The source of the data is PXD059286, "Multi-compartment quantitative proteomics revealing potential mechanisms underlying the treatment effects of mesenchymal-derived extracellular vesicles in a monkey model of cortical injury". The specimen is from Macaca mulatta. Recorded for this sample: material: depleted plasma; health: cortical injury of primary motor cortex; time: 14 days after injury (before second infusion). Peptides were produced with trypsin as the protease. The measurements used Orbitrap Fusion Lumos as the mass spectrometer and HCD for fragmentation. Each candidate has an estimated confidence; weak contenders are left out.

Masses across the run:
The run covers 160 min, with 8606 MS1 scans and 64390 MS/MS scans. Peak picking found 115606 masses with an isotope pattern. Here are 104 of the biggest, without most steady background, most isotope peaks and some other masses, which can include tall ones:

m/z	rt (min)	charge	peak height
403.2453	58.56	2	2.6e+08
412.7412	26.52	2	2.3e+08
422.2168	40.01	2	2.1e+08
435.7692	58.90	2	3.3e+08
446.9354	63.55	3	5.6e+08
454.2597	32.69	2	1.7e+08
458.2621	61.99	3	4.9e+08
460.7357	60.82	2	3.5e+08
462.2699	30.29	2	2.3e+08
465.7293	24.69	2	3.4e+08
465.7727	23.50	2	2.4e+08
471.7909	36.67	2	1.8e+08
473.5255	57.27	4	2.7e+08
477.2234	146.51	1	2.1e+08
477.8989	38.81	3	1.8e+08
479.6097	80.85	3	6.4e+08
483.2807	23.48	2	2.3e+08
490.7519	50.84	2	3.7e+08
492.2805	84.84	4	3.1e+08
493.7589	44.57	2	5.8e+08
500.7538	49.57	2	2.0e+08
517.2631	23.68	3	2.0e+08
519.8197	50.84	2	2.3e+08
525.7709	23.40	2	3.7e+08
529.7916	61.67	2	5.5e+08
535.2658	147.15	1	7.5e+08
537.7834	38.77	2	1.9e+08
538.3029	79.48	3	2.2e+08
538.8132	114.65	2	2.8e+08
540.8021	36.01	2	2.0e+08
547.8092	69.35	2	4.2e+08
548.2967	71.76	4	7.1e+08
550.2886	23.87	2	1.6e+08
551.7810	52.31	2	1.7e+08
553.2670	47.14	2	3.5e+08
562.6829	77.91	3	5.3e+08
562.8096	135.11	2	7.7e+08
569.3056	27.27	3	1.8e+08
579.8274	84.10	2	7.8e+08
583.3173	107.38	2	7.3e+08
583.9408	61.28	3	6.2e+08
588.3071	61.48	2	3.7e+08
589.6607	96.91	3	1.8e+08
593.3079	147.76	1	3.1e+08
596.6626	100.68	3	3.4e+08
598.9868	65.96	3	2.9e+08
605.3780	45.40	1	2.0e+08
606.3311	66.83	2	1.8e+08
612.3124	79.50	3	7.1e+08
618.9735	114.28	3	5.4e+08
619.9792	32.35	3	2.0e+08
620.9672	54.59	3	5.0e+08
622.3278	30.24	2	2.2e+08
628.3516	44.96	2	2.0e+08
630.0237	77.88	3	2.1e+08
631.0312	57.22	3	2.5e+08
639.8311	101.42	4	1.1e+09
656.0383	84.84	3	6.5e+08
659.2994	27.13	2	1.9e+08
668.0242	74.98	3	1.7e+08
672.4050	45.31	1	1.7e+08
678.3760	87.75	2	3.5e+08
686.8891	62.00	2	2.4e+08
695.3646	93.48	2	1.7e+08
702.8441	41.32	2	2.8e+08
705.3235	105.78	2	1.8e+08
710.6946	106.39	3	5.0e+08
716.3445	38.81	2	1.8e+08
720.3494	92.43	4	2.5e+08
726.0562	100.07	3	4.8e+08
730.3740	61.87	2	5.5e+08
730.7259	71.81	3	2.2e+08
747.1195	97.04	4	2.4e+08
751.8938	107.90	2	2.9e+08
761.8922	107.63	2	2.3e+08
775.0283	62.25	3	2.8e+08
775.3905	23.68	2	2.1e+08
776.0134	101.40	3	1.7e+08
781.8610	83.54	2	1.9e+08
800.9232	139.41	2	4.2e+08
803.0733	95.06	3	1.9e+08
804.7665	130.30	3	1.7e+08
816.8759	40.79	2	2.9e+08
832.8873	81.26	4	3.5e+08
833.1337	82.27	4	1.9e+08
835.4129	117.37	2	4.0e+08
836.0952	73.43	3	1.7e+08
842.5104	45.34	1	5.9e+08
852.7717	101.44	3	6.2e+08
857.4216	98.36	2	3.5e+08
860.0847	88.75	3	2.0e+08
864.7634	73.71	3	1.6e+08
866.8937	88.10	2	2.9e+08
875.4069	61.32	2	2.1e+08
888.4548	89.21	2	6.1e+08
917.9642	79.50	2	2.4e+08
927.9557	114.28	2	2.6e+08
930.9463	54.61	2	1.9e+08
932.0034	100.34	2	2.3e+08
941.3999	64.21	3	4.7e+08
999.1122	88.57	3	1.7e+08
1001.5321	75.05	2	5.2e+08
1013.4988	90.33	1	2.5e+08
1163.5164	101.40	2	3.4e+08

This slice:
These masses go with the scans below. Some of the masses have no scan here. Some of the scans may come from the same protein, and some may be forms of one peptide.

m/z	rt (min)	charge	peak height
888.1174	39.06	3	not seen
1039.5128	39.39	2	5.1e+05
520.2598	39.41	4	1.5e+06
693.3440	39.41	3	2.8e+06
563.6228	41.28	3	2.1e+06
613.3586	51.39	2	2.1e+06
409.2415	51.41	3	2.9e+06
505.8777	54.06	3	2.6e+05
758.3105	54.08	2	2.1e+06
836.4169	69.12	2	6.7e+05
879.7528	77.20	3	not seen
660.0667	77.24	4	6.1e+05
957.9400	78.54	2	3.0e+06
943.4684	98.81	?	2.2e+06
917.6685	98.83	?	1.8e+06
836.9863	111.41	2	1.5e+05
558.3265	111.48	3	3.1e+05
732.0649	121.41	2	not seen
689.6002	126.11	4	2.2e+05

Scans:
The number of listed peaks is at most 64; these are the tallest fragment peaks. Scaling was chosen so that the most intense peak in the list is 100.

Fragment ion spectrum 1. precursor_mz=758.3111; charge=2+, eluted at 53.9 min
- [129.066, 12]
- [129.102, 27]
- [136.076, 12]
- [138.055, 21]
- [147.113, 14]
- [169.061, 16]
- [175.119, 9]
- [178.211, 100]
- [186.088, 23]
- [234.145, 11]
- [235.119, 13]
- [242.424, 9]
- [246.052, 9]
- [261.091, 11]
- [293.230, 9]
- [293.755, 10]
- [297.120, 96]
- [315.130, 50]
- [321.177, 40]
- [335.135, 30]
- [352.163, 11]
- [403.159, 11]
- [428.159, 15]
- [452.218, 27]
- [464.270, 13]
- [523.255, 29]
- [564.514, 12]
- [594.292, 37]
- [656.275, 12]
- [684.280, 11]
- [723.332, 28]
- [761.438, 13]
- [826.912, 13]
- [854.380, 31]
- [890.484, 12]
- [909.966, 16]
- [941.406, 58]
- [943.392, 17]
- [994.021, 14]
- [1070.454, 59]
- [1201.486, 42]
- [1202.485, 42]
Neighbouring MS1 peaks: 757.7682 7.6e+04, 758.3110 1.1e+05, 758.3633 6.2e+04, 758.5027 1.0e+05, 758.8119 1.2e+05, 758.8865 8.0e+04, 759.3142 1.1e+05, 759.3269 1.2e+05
Peak annotations:
147.113  y1 +K
234.145  y2 +S
321.177  y3 +S
452.218  y4 +M
523.255  y5 +A
594.292  y6 +A
723.332  y7 +E
854.380  y8 +M
941.406  y9 +S
1070.454  y10 +E
1201.486  y11 +M
315.130  b3 +EGQ
129.102  y1-H2O
656.275  y12-H2O^2
169.061  b2-H2O
297.120  b3-H2O
428.159  b4-H2O
186.088  internal GQ
261.091  internal ME
1202.485  y11+i
Best candidate: EGQMESMEAAMSSK
ID confidence: 99%

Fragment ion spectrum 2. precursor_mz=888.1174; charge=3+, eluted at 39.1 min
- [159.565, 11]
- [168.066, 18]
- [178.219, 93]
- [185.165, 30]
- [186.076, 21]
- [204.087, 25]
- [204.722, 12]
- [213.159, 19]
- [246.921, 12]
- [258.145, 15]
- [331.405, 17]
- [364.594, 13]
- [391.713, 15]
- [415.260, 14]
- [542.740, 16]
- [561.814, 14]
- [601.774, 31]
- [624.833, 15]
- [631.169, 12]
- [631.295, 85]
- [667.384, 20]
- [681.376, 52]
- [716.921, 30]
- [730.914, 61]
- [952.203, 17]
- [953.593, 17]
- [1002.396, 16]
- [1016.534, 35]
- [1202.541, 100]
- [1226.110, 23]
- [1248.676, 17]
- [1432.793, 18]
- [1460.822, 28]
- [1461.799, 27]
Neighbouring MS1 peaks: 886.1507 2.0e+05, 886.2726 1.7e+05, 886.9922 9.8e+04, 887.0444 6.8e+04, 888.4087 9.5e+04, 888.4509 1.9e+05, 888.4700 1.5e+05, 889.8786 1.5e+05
Peak annotations:
631.295  y5
1202.541  y10
601.774  y10^2
213.159  b2 +LV
681.376  b11^2
1460.822  b12 +V
730.914  b12^2
1016.534  b17^2
258.145  y2-H2O
185.165  a2
Best candidate: LVVEEKRPC[Carbamidomethyl]LHVPAC[Carbamidomethyl]KDPEEEK
ID confidence: 60%

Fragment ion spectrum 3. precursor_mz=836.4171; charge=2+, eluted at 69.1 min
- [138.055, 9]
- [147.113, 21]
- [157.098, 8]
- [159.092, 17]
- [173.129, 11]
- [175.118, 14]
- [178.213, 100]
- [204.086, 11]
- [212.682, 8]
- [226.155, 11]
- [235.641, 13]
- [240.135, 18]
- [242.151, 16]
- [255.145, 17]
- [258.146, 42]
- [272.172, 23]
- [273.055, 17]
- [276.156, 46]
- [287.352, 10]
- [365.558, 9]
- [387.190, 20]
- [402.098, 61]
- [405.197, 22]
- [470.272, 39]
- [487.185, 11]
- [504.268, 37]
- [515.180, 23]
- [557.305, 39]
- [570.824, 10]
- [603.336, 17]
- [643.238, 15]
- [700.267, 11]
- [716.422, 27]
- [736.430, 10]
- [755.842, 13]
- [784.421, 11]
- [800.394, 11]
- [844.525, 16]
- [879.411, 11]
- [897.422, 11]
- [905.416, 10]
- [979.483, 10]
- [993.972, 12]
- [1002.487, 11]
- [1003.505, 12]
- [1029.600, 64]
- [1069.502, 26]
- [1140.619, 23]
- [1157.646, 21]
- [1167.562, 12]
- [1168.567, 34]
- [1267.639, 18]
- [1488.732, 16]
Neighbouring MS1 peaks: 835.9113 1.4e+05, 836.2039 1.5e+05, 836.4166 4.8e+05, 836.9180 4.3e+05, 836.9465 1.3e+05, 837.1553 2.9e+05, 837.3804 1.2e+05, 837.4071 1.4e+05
Peak annotations:
147.113  y1 +K
276.156  y2 +E
405.197  y3 +E
504.268  y4 +V
603.336  y5 +V
716.422  y6 +L
844.525  y7 +K
1029.600  y9 +GQ
1157.646  y10 +Q
273.055  b2 +C[Pyro-carbamidomethyl]E
402.098  b3 +E
515.180  b4 +L
643.238  b5 +Q
700.267  b6 +G
1069.502  b9 +QKL
1168.567  b10 +V
1267.639  b11 +V
258.146  y2-H2O
387.190  y3-H2O
1140.619  y10-NH3
570.824  y10-NH3^2
487.185  a4
242.151  internal LQ
Best candidate: C[Pyro-carbamidomethyl]EELQGQKLVVEEK
ID confidence: 75%

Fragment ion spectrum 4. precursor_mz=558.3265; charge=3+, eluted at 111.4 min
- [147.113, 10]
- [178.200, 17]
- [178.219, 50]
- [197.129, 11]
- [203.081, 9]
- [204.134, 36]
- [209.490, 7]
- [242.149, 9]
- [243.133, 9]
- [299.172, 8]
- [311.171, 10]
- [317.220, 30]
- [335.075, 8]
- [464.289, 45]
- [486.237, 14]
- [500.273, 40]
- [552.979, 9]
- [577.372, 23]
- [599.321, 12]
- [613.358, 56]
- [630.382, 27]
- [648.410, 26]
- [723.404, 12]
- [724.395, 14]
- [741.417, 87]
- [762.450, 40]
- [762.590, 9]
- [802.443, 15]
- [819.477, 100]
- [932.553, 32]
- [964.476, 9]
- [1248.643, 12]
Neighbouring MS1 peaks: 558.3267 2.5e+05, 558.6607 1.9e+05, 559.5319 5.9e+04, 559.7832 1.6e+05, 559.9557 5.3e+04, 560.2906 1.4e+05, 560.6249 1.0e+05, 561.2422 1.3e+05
Peak annotations:
147.113  y1 +K
204.134  y2 +G
317.220  y3 +I
464.289  y4 +F
577.372  y5 +L
648.410  y6 +A
762.450  y7 +N
819.477  y8 +G
932.553  y9 +I
500.273  b4
613.358  b5 +L
741.417  b6 +Q
802.443  y8-NH3
723.404  b6-H2O
724.395  b6-NH3
242.149  internal LQ
243.133  internal EL
299.172  internal QIG
Best candidate: KELELQIGNALFIGK
ID confidence: 99%

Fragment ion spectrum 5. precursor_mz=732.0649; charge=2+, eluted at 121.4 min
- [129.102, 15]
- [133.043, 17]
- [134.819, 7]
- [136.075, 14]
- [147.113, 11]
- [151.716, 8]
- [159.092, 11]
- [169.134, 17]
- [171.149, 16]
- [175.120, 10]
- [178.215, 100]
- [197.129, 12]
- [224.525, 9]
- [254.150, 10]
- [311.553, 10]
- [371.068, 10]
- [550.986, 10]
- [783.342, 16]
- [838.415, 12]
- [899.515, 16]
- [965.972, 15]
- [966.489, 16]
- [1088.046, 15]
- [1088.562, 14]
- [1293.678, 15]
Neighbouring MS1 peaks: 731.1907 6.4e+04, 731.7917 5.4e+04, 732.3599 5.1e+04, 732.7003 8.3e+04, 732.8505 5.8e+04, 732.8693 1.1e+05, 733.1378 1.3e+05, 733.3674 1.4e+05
Peak annotations: none made
Best candidate: unassigned

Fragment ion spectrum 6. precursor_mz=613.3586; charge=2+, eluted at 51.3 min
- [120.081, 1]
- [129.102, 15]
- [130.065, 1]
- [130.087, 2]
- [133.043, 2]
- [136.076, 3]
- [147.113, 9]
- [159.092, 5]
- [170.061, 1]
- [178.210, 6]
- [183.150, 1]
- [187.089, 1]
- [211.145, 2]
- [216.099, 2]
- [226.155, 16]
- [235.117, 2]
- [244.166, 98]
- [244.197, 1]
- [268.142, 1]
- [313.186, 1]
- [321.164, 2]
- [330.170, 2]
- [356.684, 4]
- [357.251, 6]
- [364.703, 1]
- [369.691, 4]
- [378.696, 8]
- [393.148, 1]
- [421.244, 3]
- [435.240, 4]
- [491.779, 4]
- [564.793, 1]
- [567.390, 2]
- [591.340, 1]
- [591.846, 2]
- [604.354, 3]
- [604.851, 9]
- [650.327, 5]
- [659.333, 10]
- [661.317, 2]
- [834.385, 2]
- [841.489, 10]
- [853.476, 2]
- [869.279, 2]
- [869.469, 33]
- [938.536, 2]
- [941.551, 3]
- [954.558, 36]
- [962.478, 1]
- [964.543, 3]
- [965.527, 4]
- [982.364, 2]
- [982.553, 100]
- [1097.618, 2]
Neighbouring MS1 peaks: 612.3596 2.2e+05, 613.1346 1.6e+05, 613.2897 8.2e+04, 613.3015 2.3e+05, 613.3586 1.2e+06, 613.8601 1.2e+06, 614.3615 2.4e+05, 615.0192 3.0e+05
Peak annotations:
147.113  y1 +K
244.166  y2 +P
357.251  y3 +L
567.390  y5 +PL
941.551  y8 +LC[Carbamidomethyl]T
659.333  b5
330.170  b5^2
378.696  b6^2 +P
869.469  b7 +L
435.240  b7^2
982.553  b8 +L
491.779  b8^2
129.102  y1-H2O
130.087  y1-NH3
226.155  y2-H2O
268.142  b2-NH3
321.164  b5-H2O^2
369.691  b6-H2O^2
964.543  b8-H2O
965.527  b8-NH3
954.558  a8
604.354  p-H2O^2
604.851  p-NH3^2
183.150  internal PL-CO
211.145  internal PL
133.043  Imm-C(cam)
Best candidate: QRLC[Carbamidomethyl]TPLLPK
ID confidence: 99%

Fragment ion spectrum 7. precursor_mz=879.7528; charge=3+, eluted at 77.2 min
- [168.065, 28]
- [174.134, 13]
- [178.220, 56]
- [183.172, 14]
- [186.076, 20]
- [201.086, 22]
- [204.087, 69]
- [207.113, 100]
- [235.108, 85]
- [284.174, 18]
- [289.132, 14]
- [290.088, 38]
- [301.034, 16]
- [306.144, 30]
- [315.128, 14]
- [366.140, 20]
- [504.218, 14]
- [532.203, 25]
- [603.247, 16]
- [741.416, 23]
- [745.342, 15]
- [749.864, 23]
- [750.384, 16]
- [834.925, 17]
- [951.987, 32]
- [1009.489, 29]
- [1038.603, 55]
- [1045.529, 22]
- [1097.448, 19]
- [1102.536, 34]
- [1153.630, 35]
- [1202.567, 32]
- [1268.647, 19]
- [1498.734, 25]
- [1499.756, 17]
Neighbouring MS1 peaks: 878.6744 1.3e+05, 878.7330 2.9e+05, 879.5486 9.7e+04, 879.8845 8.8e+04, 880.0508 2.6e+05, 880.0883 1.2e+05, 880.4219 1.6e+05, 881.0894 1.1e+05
Peak annotations:
284.174  y2 +HK
1038.603  y10
1153.630  y11 +N[Deamidated]
1268.647  y12 +D
1498.734  y14 +TE
749.864  y14^2
834.925  y16^2 +GL
951.987  y18^2 +FS
1009.489  y19^2 +D
235.108  b2 +AY
306.144  b3 +A
532.203  b5-NH3
603.247  b6-NH3
207.113  a2
201.086  internal AE
315.128  internal AEN
Best candidate: AYAENADFSGLTEDN[Deamidated]GLKLSNAAHK
ID confidence: 90%

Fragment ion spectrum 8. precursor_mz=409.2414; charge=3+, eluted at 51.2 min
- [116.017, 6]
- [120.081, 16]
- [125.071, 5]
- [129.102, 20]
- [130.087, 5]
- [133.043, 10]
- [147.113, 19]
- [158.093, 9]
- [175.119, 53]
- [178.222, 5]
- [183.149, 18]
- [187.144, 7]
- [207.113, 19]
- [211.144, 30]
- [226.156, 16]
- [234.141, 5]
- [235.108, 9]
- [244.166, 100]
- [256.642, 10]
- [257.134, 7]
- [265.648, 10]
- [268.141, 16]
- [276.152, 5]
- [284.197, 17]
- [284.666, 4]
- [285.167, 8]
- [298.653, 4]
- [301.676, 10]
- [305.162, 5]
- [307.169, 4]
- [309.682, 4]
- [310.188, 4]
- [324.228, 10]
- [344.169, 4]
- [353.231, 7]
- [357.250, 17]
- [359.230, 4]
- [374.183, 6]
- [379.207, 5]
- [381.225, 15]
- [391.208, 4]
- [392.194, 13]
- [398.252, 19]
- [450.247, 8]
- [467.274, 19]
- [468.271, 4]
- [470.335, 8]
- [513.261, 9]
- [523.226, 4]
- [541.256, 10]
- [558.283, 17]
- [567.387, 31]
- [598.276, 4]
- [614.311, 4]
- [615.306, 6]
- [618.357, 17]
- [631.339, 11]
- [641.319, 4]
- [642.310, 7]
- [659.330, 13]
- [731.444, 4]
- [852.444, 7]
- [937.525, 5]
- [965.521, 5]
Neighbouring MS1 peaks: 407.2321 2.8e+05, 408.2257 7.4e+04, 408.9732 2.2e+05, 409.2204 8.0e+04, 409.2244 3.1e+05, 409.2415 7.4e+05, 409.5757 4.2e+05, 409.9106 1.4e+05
The same neutral mass as scan 6, at another charge and at about the same time. Shared peaks include scan 6's b5, y1, y2, y3 and y5.
Peak annotations:
147.113  y1 +K
244.166  y2 +P
357.250  y3 +L
470.335  y4 +L
567.387  y5 +P
284.197  y5^2
285.167  b2 +QR
398.252  b3 +L
558.283  b4 +C[Carbamidomethyl]
659.330  b5 +T
129.102  y1-H2O
130.087  y1-NH3
226.156  y2-H2O
268.141  b2-NH3
381.225  b3-NH3
541.256  b4-NH3
641.319  b5-H2O
642.310  b5-NH3
852.444  b7-NH3
965.521  b8-NH3
631.339  a5
183.149  internal PL-CO
211.144  internal PL
324.228  internal PLL
133.043  Imm-C(cam)
Best candidate: QRLC[Carbamidomethyl]TPLLPK
ID confidence: 99%

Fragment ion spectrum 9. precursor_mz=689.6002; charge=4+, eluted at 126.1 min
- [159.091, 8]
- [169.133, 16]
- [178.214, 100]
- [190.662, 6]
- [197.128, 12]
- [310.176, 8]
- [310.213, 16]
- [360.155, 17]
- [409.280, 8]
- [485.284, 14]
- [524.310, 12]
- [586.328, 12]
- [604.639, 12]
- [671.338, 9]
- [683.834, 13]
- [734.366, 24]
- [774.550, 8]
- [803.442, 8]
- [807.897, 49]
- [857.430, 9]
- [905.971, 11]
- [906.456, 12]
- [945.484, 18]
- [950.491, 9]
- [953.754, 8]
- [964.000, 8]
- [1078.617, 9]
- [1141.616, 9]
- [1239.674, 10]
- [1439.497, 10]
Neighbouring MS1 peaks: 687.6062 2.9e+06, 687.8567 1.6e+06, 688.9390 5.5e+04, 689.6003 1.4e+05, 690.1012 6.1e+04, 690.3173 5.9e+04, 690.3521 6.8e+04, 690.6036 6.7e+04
Peak annotations:
310.176  y2 +YK
803.442  y6
950.491  y7 +F
683.834  y11^2
734.366  y12^2 +T
807.897  y13^2 +F
857.430  y14^2 +V
905.971  y15^2 +P
485.284  b4
586.328  b5 +T
945.484  b8 +PFD
1141.616  b10 +PV
169.133  internal PV-CO
197.128  internal PV
360.155  internal PFD
159.091  Imm-W
Best candidate: GKWLTPFDPVFTEADTFHLDKYK
ID confidence: 90%

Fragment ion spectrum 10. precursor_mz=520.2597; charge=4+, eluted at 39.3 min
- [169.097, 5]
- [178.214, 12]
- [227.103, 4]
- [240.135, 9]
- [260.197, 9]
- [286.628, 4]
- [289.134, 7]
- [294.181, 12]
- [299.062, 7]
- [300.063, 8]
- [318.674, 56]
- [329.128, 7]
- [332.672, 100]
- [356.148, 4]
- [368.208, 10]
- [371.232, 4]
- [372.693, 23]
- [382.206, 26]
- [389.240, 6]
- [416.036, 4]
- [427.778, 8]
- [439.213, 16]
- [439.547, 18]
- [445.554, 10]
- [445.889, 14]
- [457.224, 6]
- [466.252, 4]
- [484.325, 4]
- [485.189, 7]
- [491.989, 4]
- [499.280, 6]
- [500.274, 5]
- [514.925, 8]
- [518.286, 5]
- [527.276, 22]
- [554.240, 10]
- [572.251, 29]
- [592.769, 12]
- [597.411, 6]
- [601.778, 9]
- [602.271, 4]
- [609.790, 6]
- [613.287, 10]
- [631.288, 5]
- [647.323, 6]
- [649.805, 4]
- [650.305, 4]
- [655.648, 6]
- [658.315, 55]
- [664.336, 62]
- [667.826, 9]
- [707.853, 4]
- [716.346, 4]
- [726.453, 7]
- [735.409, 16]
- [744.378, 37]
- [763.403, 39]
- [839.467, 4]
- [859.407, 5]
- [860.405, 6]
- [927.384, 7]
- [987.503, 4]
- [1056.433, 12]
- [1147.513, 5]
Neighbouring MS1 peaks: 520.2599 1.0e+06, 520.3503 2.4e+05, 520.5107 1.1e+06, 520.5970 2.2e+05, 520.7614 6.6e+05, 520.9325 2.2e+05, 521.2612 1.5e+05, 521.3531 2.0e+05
Peak annotations:
260.197  y2 +KL
389.240  y3 +E
518.286  y4 +E
647.323  y5 +E
744.378  y6 +P
372.693  y6^2
859.407  y7 +D
987.503  y8 +K
609.790  y10^2 +AC[Carbamidomethyl]
658.315  y11^2 +P
439.213  y11^3
707.853  y12^2 +V
527.276  b4
664.336  b5 +H
332.672  b5^2
763.403  b6 +V
382.206  b6^2
466.252  b8^2 +PA
667.826  b11^2 +C[Carbamidomethyl]KD
445.554  b11^3
716.346  b12^2 +P
371.232  y3-H2O
500.274  y4-H2O
649.805  y11-NH3^2
499.280  a4
735.409  a6
169.097  internal PA
227.103  internal PE
289.134  internal C[Carbamidomethyl]K
329.128  internal PAC[Carbamidomethyl]
356.148  internal PEE
457.224  internal PAC[Carbamidomethyl]K
485.189  internal PEEE
572.251  internal PAC[Carbamidomethyl]KD
613.287  internal PEEEK
439.547  y11^3+i
445.889  b11^3+i
650.305  y11-NH3^2+i
Best candidate: RPC[Carbamidomethyl]LHVPAC[Carbamidomethyl]KDPEEEKL
ID confidence: 99%

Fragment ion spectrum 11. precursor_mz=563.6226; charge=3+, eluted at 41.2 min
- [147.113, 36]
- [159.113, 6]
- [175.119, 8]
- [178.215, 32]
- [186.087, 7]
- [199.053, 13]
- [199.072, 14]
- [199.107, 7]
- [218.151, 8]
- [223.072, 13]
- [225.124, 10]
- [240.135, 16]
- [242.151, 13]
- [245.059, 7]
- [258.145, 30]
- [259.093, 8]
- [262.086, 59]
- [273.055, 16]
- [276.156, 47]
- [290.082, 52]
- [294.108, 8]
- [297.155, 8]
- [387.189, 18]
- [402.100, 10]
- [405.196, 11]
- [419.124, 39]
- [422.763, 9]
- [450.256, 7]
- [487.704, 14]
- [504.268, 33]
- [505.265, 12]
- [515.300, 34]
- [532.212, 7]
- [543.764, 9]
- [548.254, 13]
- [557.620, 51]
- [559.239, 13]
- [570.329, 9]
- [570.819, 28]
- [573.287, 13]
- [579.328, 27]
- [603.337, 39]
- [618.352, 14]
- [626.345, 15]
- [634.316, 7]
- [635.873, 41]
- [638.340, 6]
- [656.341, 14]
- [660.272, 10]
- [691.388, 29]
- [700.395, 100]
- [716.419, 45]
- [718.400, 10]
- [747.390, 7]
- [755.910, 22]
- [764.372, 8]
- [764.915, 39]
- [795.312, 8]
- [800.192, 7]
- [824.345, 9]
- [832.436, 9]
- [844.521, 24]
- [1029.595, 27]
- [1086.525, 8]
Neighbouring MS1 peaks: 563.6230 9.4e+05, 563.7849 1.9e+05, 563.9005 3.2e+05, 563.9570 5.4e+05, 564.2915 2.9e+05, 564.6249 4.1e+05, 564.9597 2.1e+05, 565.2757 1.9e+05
Peak annotations:
147.113  y1 +K
276.156  y2 +E
405.196  y3 +E
504.268  y4 +V
603.337  y5 +V
716.419  y6 +L
844.521  y7 +K
422.763  y7^2
1029.595  y9 +GQ
515.300  y9^2
579.328  y10^2 +Q
635.873  y11^2 +L
700.395  y12^2 +E
764.915  y13^2 +E
290.082  b2 +C[Carbamidomethyl]E
419.124  b3 +E
532.212  b4 +L
660.272  b5 +Q
1086.525  b9
543.764  b9^2
258.145  y2-H2O
387.189  y3-H2O
570.329  y10-H2O^2
570.819  y10-NH3^2
691.388  y12-H2O^2
755.910  y13-H2O^2
634.316  b11-NH3^2
262.086  a2
557.620  p-H2O^3
186.087  internal QG
242.151  internal LQ
259.093  internal EE
Best candidate: C[Carbamidomethyl]EELQGQKLVVEEK
ID confidence: 99%

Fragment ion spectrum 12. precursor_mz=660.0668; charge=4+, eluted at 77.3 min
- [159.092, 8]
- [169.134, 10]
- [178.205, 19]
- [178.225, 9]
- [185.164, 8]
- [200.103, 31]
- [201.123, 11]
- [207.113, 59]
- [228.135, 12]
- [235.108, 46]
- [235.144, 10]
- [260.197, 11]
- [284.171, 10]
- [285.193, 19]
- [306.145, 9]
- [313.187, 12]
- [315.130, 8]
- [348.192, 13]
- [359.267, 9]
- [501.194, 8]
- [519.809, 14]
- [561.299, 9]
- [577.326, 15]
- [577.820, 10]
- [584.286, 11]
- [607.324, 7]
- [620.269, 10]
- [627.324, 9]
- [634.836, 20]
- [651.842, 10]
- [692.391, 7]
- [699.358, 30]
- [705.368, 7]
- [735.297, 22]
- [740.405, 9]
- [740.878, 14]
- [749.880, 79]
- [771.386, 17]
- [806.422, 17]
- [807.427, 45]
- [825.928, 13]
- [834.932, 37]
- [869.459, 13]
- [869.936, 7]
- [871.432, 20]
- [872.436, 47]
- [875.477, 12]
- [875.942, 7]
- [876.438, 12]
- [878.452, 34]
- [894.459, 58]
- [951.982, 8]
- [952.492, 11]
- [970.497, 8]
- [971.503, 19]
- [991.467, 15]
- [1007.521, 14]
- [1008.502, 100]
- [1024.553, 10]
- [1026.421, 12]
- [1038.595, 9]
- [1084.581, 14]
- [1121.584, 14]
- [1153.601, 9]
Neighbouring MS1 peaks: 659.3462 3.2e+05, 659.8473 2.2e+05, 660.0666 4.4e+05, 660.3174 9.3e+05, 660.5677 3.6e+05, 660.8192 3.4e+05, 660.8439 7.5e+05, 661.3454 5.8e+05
Same neutral mass as scan 7, at another charge and at about the same time. The peaks in common include that scan's b2, b3, y2, y10, y14^2, y16^2 and y18^2.
Peak annotations:
284.171  y2 +HK
627.324  y6
740.405  y7 +L
1038.595  y10 +GLK
519.809  y10^2
577.326  y11^2 +N[Deamidated]
634.836  y12^2 +D
699.358  y13^2 +E
749.880  y14^2 +T
806.422  y15^2 +L
834.932  y16^2 +G
878.452  y17^2 +S
951.982  y18^2 +F
235.108  b2 +AY
306.145  b3 +A
620.269  b6 +ENA
735.297  b7 +D
1026.421  b10 +FSG
740.878  y14-H2O^2
825.928  y16-H2O^2
869.936  y17-NH3^2
207.113  a2
201.123  internal LS
315.130  internal AEN
952.492  y18^2+i
Best candidate: AYAENADFSGLTEDN[Deamidated]GLKLSNAAHK
ID confidence: 98%

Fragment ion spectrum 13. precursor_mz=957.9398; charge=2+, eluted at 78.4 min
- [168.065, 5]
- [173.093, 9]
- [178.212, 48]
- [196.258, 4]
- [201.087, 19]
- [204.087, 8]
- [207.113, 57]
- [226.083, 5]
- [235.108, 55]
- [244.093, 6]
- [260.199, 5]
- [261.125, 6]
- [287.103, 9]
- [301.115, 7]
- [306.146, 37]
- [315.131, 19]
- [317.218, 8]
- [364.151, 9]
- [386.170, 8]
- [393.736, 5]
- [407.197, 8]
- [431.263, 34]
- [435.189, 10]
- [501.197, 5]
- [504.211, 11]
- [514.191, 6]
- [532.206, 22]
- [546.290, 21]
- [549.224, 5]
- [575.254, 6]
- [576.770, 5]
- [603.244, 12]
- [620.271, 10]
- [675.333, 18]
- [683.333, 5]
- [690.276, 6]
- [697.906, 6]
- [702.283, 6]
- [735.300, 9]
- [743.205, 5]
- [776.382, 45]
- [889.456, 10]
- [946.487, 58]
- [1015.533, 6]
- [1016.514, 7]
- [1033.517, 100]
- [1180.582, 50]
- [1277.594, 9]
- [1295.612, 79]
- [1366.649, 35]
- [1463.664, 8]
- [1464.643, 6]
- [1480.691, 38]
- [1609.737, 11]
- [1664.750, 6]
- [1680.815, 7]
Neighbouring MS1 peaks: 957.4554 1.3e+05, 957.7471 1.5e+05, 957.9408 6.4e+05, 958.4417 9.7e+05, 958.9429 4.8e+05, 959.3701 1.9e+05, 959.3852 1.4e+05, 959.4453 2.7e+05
Compared with scan 7, the neutral mass is about 722.37 Da lighter. Recurring here: that scan's b2 and b3. Shifted by that mass: that scan's y11 to 431.263 (y4 here).
Peak annotations:
260.199  y2 +LK
317.218  y3 +G
431.263  y4 +N
546.290  y5 +D
675.333  y6 +E
776.382  y7 +T
889.456  y8 +L
946.487  y9 +G
1033.517  y10 +S
1180.582  y11 +F
1295.612  y12 +D
1366.649  y13 +A
1480.691  y14 +N
1609.737  y15 +E
235.108  b2 +AY
306.146  b3 +A
435.189  b4 +E
549.224  b5 +N
620.271  b6 +A
735.300  b7 +D
1277.594  y12-H2O
1463.664  y14-NH3
532.206  b5-NH3
603.244  b6-NH3
207.113  a2
173.093  internal AE-CO
201.087  internal AE
226.083  internal EN-H2O
244.093  internal EN
301.115  internal NAD
315.131  internal AEN
364.151  internal YAE
386.170  internal AENA
Best candidate: AYAENADFSGLTEDNGLK
ID confidence: 99%

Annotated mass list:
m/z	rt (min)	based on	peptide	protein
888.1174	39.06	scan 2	LVVEEKRPC[Carbamidomethyl]LHVPAC[Carbamidomethyl]KDPEEEK (uncertain)	CFP, if the peptide is right
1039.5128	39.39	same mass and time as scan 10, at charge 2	RPC[Carbamidomethyl]LHVPAC[Carbamidomethyl]KDPEEEKL	CFP
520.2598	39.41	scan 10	RPC[Carbamidomethyl]LHVPAC[Carbamidomethyl]KDPEEEKL	CFP
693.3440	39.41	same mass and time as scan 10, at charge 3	RPC[Carbamidomethyl]LHVPAC[Carbamidomethyl]KDPEEEKL	CFP
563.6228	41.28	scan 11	C[Carbamidomethyl]EELQGQKLVVEEK	CFP
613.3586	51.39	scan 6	QRLC[Carbamidomethyl]TPLLPK	CFP
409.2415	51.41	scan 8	QRLC[Carbamidomethyl]TPLLPK	CFP
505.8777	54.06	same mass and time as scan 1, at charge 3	EGQMESMEAAMSSK	SERPINA7
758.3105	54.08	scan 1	EGQMESMEAAMSSK	SERPINA7
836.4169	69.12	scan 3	C[Pyro-carbamidomethyl]EELQGQKLVVEEK (uncertain)	CFP, if the peptide is right
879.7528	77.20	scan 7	AYAENADFSGLTEDN[Deamidated]GLKLSNAAHK	SERPINA7
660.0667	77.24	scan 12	AYAENADFSGLTEDN[Deamidated]GLKLSNAAHK	SERPINA7
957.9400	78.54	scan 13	AYAENADFSGLTEDNGLK	SERPINA7
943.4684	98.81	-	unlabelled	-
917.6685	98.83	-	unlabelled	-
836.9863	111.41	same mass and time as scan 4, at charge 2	KELELQIGNALFIGK	SERPINA7
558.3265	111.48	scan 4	KELELQIGNALFIGK	SERPINA7
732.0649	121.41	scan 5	unlabelled	-
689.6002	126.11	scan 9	GKWLTPFDPVFTEADTFHLDKYK	SERPINA10

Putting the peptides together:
- Scans 1, 4, 7, 12 and 13: 4 peptides of Alpha-1-antitrypsin (SERPINA7, F7DIN9). These scans cover residues 124-138, 274-287 and 328-352 of its 415 residues.
- Scans 6, 8, 10 and 11: 3 peptides of Properdin (CFP, F7CGG5). These scans cover residues 404-413 and 439-469 of its 469 residues. Scans 2 and 3 may belong here too.